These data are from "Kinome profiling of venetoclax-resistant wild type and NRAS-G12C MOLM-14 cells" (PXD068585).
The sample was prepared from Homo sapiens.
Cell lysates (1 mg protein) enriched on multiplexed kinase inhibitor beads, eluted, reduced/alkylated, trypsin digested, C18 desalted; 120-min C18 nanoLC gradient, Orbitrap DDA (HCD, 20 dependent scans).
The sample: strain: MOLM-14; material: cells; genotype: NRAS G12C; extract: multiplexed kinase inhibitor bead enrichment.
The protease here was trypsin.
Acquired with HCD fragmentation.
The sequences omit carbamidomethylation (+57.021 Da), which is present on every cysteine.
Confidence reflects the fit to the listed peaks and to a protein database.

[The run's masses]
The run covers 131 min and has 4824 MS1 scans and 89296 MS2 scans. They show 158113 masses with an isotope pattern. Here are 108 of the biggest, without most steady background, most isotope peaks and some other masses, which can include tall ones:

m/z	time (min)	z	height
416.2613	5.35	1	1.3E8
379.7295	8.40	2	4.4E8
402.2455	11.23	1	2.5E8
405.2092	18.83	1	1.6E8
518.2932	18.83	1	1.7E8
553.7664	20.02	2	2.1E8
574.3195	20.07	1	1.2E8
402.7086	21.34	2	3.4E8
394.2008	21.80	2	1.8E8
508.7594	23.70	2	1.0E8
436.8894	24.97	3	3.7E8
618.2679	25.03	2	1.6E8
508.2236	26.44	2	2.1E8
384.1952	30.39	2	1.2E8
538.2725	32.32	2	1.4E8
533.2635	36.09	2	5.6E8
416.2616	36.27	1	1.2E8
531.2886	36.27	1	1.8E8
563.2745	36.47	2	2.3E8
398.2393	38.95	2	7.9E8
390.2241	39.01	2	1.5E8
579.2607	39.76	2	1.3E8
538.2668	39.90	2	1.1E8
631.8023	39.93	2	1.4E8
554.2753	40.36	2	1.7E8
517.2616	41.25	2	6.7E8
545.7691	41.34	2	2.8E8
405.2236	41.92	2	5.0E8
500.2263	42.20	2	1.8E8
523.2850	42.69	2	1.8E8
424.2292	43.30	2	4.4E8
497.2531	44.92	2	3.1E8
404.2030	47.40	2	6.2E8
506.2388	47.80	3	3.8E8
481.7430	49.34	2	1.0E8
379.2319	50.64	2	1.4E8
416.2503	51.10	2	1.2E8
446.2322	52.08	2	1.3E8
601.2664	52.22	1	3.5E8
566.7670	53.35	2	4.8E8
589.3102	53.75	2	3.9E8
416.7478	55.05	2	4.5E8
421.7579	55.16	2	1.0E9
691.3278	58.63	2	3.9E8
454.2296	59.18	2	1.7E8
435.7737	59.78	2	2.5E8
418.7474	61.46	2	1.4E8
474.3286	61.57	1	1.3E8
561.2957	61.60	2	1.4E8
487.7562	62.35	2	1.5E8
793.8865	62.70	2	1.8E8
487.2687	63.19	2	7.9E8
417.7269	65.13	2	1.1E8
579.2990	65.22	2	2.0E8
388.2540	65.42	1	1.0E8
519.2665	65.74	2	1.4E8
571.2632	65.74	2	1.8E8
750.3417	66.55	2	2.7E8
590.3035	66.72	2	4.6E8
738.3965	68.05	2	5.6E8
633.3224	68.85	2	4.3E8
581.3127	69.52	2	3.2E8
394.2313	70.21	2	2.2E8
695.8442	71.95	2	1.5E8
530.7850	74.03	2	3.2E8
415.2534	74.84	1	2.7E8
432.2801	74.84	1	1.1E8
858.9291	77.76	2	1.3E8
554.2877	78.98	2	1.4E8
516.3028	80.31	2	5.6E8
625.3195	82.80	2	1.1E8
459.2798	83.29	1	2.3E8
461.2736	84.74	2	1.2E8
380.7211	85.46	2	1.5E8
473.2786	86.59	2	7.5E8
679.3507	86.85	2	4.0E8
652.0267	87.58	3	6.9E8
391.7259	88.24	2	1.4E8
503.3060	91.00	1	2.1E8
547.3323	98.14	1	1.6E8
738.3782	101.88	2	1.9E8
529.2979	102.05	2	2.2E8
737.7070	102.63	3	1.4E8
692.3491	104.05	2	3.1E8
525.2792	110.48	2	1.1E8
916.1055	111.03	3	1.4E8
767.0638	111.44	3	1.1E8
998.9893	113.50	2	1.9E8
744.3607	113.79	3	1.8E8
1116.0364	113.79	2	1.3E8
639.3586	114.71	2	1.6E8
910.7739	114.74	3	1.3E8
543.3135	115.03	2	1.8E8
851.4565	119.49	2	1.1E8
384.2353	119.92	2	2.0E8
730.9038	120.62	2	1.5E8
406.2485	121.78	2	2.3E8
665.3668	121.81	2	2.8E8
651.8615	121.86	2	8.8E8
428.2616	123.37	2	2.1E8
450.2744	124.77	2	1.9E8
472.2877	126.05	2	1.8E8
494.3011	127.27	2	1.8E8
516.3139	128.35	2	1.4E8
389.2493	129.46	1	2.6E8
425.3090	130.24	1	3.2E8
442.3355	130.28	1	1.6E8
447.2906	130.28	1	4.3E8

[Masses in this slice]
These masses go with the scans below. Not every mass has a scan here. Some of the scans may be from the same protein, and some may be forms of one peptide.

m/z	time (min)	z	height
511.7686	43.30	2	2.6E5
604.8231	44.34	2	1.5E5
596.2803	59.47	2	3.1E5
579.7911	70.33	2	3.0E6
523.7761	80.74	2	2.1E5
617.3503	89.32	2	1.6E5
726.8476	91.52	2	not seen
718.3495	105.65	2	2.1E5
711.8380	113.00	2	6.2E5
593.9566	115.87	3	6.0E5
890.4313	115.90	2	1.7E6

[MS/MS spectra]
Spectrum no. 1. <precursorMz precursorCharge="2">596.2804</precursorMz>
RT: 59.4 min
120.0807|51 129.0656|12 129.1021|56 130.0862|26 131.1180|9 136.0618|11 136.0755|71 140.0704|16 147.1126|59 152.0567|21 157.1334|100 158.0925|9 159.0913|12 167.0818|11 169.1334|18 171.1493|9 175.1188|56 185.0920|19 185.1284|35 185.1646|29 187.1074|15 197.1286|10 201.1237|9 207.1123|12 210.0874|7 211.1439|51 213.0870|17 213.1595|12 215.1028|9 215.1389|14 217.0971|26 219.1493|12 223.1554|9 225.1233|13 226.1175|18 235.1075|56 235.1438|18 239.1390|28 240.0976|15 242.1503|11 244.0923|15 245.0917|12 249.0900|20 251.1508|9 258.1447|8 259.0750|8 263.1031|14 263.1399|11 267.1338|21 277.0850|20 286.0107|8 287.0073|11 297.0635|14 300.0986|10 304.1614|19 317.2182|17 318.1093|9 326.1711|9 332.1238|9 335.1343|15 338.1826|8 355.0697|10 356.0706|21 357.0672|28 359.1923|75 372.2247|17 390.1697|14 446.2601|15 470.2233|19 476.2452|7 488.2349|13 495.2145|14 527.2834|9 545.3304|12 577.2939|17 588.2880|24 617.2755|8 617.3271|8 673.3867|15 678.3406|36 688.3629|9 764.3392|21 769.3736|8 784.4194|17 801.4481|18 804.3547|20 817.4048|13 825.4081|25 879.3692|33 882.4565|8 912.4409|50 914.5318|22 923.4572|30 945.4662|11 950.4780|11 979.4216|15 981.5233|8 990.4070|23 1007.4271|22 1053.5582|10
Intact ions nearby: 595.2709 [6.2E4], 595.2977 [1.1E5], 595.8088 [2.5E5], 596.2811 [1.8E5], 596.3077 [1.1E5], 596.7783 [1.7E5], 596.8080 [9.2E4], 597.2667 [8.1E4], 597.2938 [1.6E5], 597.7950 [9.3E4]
Best match: ALQDFEEPDK, firm, 99%
Protein: Activated CDC42 kinase 1 (TNK2, Q07912)
Ions assigned: 157.1334 a2, 359.1923 y3, 147.1126 y1, 129.1021 y1-H2O, 120.0807 imm F, 185.1284 b2, 879.3692 y7, 130.0862 y1-NH3, 990.4070 y8-NH3, 1007.4271 y8, 764.3392 y6, 470.2233 y4-H2O, 495.2145 y8-H2O^2, 488.2349 y4, 617.2755 y5

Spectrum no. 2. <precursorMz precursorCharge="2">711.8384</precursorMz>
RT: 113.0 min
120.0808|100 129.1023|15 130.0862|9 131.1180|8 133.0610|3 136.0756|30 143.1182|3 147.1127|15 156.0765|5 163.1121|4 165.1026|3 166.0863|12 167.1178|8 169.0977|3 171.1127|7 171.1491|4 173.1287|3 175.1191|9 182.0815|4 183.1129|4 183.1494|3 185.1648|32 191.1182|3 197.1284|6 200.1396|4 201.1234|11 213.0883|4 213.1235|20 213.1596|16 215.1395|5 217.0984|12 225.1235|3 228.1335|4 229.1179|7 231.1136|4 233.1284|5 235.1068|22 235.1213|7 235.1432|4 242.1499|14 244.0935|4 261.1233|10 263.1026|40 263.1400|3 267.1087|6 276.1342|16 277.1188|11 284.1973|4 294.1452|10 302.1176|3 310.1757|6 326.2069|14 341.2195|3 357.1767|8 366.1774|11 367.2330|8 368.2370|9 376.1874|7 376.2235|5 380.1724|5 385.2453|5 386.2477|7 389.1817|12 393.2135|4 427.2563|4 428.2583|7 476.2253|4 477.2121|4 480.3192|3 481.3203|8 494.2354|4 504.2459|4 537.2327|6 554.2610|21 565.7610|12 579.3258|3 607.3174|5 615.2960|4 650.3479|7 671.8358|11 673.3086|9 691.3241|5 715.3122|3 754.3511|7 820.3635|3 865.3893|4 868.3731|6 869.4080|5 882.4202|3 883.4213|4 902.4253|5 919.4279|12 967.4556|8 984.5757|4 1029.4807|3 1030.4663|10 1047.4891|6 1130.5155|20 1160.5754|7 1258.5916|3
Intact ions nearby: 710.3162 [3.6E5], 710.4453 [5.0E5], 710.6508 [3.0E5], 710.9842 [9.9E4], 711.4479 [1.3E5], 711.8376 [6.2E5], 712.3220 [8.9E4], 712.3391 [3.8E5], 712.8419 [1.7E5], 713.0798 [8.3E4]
Best match: FDLQVEHPYQF, firm, 99%
Protein: Cyclin-K (CCNK, O75909)
Ions assigned: 120.0808 imm F, 263.1026 b2, 136.0756 imm Y, 235.1068 a2, 554.2610 y4, 276.1342 y2-H2O, 389.1817 internal-PYQ, 919.4279 y7, 166.0863 y1, 366.1774 internal-VEH, 277.1188 y2-NH3, 1030.4663 y8-NH3, 294.1452 y2, 357.1767 internal-DLQ, 376.1874 b3, 1160.5754 y9, 537.2327 y4-NH3, 1047.4891 y8, 869.4080 b7, 691.3241 y5, 504.2459 b4, 494.2354 internal-QVEH, 820.3635 y6, 341.2195 internal-LQV, 1029.4807 y8-H2O

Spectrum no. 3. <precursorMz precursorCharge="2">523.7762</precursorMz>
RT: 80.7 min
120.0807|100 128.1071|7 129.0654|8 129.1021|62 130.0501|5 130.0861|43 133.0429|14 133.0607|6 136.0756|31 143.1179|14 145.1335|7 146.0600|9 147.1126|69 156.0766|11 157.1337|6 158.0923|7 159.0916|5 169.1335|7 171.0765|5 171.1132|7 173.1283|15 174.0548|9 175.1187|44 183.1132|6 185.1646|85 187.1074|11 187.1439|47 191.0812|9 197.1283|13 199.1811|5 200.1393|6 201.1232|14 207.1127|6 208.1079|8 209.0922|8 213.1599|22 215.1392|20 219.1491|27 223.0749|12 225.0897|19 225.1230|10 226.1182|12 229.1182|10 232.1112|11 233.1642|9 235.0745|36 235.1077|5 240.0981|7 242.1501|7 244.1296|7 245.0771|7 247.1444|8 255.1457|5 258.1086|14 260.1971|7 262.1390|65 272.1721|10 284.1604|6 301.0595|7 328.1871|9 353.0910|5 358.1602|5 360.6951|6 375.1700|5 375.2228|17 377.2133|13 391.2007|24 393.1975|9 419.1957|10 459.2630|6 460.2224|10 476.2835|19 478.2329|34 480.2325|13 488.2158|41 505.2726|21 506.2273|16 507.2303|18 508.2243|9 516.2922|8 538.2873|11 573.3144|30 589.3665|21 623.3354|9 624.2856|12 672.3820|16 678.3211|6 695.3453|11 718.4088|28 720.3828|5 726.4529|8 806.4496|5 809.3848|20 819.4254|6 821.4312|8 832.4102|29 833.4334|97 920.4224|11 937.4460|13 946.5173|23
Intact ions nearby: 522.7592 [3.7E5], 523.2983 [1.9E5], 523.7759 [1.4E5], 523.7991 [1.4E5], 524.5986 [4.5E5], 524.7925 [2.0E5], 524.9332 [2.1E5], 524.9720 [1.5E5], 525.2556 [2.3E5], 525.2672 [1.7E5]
Best match: TLCVGPFPR, firm, 99%
Protein: Activated CDC42 kinase 1 (TNK2, Q07912)
Ions assigned: 120.0807 imm F, 187.1439 a2, 175.1187 y1, 573.3144 y5, 832.4102 y7, 215.1392 b2, 672.3820 y6, 133.0429 imm C(cam), 197.1283 b2-H2O, 272.1721 y2, 516.2922 y4, 158.0923 y1-NH3, 375.1700 b3, 255.1457 y2-NH3

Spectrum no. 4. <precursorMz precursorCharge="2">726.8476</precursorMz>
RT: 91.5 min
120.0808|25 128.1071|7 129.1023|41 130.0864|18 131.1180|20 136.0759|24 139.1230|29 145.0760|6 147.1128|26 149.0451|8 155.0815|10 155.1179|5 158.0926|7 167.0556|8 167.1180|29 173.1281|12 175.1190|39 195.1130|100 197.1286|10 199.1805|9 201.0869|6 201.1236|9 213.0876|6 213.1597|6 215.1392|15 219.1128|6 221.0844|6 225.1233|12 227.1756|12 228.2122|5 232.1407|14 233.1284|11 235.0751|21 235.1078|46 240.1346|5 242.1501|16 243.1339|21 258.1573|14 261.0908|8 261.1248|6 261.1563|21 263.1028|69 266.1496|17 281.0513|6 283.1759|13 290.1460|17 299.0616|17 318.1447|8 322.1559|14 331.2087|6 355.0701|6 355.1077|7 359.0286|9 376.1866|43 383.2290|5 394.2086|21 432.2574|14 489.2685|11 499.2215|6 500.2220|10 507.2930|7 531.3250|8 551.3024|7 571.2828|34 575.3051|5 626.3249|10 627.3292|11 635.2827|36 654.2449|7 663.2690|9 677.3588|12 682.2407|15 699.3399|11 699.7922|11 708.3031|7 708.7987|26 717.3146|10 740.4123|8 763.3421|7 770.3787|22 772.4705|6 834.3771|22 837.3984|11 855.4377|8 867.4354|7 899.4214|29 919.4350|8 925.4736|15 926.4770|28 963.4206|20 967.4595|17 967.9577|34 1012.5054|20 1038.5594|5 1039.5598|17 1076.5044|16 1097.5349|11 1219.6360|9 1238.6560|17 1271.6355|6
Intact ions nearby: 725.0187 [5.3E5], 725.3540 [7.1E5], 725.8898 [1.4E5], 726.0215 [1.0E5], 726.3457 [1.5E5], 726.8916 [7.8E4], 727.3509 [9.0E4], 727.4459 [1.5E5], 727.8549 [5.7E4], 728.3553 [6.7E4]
Best match: DFLLEAQPTDM(+15.99)R picked at isotope +1, firm, 99%
Protein: Activated CDC42 kinase 1 (TNK2, Q07912)
Ions assigned: 263.1028 b2, 235.1078 a2, 376.1866 b3, 175.1190 y1, 635.2827 y5, 571.2828 y5-CH4SO, 899.4214 y8-CH4SO, 120.0808 imm F, 770.3787 y7-CH4SO, 834.3771 y7, 1012.5054 y9-CH4SO, 963.4206 y8, 1076.5044 y9, 322.1559 y2, 258.1573 y2-CH4SO, 699.3399 y6-CH4SO, 489.2685 b4, 158.0926 y1-NH3, 763.3421 y6

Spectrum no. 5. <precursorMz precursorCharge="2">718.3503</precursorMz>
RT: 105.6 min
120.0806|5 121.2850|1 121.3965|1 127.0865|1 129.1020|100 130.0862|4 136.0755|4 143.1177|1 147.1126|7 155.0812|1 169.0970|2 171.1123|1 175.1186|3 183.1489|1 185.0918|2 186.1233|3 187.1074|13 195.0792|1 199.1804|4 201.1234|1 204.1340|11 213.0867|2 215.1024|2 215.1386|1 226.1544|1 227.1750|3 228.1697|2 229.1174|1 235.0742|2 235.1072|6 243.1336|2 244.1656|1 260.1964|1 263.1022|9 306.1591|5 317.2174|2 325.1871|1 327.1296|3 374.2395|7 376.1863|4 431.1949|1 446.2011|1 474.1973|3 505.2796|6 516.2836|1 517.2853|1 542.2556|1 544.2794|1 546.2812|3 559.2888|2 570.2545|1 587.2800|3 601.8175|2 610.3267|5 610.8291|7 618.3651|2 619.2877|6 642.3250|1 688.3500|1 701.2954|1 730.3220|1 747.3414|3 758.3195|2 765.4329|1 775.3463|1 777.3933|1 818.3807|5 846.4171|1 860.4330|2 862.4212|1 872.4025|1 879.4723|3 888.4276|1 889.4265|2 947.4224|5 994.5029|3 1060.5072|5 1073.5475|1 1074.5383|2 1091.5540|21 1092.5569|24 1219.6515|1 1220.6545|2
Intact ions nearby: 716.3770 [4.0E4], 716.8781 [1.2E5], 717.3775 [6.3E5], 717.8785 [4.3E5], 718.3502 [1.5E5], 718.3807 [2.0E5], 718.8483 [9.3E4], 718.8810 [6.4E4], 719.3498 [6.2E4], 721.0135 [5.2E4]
Best match: DFLLEAQPTDMR, firm, 99%
Protein: Activated CDC42 kinase 1 (TNK2, Q07912)
Ions assigned: 263.1022 b2, 619.2877 y5, 235.1072 a2, 818.3807 y7, 947.4224 y8, 120.0806 imm F, 306.1591 y2, 1060.5072 y9, 376.1863 b3, 175.1186 y1, 747.3414 y6, 730.3220 y6-NH3

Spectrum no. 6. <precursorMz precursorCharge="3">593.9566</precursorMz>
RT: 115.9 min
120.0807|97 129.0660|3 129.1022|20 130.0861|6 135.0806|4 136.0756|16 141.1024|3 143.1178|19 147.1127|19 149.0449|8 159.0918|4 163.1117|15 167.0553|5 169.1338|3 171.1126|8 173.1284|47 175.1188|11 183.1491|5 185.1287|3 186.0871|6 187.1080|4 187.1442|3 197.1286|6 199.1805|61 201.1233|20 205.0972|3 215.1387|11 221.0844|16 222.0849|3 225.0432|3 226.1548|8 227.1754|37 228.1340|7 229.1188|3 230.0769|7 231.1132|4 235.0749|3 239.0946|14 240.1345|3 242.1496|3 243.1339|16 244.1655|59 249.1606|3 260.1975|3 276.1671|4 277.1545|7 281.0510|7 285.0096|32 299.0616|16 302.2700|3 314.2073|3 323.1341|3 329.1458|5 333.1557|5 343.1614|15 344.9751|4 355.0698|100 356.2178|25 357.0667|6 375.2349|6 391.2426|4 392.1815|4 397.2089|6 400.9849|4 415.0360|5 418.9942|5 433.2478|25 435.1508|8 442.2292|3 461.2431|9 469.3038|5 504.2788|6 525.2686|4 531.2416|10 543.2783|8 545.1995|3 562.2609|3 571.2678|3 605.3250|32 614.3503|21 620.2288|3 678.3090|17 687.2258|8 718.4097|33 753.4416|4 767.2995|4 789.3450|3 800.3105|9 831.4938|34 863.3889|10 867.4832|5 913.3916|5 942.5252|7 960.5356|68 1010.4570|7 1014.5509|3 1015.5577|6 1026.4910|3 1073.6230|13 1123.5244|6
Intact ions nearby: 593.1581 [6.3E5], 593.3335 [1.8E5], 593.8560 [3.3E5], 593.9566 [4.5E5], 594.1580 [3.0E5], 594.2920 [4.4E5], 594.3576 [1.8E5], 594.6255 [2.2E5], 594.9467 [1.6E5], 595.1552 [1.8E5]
Best match: SLLNDVQFGQFGDDPK, firm, 99%
Protein: Cyclin-K (CCNK, O75909)
Ions assigned: 120.0807 imm F, 244.1655 y2, 173.1284 a2, 201.1233 b2, 129.1022 y1-H2O, 147.1127 y1, 678.3090 y6, 343.1614 internal-LND, 531.2416 y5, 863.3889 y8, 543.2783 b5, 226.1548 y2-H2O, 435.1508 internal-FGDD, 1010.4570 y9, 130.0861 y1-NH3, 329.1458 internal-NDV, 333.1557 internal-QFG, 525.2686 b5-H2O, 789.3450 y7-NH3, 314.2073 b3, 442.2292 internal-LNDV

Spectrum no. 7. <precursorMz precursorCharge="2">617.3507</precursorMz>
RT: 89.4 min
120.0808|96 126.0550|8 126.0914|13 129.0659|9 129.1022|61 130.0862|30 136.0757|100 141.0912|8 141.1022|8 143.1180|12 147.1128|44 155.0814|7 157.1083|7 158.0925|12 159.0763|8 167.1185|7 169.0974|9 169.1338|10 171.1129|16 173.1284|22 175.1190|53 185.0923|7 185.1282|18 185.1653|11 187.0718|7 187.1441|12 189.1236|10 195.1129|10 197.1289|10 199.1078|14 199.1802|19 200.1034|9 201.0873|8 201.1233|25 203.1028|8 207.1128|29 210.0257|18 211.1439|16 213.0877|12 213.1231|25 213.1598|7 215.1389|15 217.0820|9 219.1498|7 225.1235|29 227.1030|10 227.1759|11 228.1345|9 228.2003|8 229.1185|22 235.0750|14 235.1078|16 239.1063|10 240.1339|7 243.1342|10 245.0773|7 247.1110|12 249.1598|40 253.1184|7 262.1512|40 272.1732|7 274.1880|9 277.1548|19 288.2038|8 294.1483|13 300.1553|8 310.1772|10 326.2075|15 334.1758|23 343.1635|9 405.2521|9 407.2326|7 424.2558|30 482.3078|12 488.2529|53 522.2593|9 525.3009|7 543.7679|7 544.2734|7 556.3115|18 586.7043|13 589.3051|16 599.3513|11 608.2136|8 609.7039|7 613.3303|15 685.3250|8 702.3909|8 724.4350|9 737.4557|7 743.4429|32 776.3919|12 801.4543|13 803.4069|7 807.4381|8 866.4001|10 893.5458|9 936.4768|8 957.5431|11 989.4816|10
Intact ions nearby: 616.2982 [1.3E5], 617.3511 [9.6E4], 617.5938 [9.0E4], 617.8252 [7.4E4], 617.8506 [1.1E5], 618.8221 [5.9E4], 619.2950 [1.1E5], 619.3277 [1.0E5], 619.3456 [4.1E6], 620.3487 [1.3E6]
Best match: LYGVVLTPPM(+15.99)K, firm, 99%
Protein: Activated CDC42 kinase 1 (TNK2, Q07912)
Ions assigned: 136.0757 imm Y, 129.1022 y1-H2O, 488.2529 y4, 147.1128 y1, 249.1598 a2, 424.2558 y4-CH4SO, 130.0862 y1-NH3, 334.1758 b3, 277.1548 b2, 589.3051 y5, 801.4543 y7, 294.1483 y2, 957.5431 y9, 893.5458 y9-CH4SO, 702.3909 y6, 737.4557 y7-CH4SO, 525.3009 y5-CH4SO

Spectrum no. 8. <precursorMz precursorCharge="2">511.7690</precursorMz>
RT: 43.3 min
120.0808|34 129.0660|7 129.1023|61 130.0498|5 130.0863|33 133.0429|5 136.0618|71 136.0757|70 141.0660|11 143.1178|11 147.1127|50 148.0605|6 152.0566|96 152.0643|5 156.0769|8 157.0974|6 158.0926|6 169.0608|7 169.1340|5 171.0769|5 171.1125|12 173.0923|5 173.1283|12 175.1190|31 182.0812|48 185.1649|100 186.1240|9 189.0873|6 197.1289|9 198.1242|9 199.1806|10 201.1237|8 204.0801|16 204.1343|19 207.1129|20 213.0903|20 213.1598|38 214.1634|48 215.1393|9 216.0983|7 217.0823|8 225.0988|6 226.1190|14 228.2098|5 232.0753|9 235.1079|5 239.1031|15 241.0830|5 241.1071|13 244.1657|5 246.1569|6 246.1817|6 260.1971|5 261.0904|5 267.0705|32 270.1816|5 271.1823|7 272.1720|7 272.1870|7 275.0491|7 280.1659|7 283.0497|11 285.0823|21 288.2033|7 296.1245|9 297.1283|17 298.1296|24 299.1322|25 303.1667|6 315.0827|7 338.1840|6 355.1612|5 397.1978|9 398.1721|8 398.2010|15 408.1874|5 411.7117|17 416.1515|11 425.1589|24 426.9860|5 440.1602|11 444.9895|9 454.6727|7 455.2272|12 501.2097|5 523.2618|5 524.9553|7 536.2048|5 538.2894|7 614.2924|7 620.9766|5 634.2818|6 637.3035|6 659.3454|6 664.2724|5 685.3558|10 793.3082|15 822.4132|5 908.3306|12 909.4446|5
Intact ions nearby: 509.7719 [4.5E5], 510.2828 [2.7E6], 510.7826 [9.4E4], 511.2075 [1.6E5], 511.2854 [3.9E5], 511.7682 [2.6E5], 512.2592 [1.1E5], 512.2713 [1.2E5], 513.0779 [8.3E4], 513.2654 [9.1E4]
Best match: LSHFEYVK, firm, 99%
Protein: Activated CDC42 kinase 1 (TNK2, Q07912)
Ions assigned: 136.0757 imm Y, 129.1023 y1-H2O, 147.1127 y1, 120.0808 imm F, 130.0863 y1-NH3, 411.7117 y6^2, 455.2272 y7^2, 173.1283 a2, 685.3558 y5, 201.1237 b2, 614.2924 b5, 538.2894 y4, 338.1840 b3, 246.1817 y2, 822.4132 y6, 909.4446 y7

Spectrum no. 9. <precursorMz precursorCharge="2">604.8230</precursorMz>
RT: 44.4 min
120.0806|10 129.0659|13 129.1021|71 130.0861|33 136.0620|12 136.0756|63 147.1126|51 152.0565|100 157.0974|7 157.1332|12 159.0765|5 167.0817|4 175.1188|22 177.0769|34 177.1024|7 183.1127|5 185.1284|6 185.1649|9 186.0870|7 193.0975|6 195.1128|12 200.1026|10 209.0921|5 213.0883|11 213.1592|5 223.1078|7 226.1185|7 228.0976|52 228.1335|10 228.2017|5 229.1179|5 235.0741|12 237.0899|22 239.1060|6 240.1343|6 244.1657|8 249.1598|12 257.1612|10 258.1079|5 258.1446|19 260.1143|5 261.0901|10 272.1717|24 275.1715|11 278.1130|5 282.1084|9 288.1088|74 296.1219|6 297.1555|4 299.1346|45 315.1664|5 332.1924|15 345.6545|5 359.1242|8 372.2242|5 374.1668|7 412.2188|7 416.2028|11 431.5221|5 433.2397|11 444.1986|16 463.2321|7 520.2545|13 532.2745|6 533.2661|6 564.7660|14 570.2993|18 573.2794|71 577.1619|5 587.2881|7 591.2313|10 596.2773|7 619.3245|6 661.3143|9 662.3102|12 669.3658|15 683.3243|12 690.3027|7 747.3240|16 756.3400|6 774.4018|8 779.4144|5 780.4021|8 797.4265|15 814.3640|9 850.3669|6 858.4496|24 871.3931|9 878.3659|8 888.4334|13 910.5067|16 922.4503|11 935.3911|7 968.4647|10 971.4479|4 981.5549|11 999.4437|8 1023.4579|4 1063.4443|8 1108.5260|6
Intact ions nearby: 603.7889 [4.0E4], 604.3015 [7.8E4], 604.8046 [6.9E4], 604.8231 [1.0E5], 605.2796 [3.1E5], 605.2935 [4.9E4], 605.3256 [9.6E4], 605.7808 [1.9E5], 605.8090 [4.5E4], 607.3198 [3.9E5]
Best match: (+42.01)-GQALQVHAGSAK, good, 85% or another sequence or form, speculative, 15%
Protein: Peroxisomal 2,4-dienoyl-CoA reductase [(3E)-enoyl-CoA-producing] (DECR2, Q9NUI1)
Ions assigned: 129.1021 y1-H2O, 228.0976 b2, 147.1126 y1, 299.1346 b3, 130.0861 y1-NH3, 570.2993 y6, 910.5067 y9, 669.3658 y7, 797.4265 y8, 981.5549 y10, 433.2397 y5, 200.1026 a2, 282.1084 b3-NH3, 780.4021 y8-NH3, 412.2188 b4, 779.4144 y8-H2O

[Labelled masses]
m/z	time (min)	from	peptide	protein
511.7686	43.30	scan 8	LSHFEYVK	TNK2
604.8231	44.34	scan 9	(+42.01)-GQALQVHAGSAK	DECR2
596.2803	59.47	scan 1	ALQDFEEPDK	TNK2
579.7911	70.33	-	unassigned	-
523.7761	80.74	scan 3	TLCVGPFPR	TNK2
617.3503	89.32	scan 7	LYGVVLTPPM(+15.99)K	TNK2
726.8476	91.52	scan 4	DFLLEAQPTDM(+15.99)R picked at isotope +1	TNK2
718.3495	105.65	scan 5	DFLLEAQPTDMR	TNK2
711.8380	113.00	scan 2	FDLQVEHPYQF	CCNK
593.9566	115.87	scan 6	SLLNDVQFGQFGDDPK	CCNK
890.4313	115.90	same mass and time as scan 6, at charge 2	SLLNDVQFGQFGDDPK	CCNK

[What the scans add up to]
- Scans 1, 3, 4, 5, 7 and 8: 5 peptides of Activated CDC42 kinase 1 (TNK2, Q07912). These scans cover residues 35-42, 192-202, 383-404 and 432-440 of its 1038 residues.
- Scans 2 and 6: 2 peptides of Cyclin-K (CCNK, O75909). These scans cover residues 122-137 and 153-163 of its 580 residues.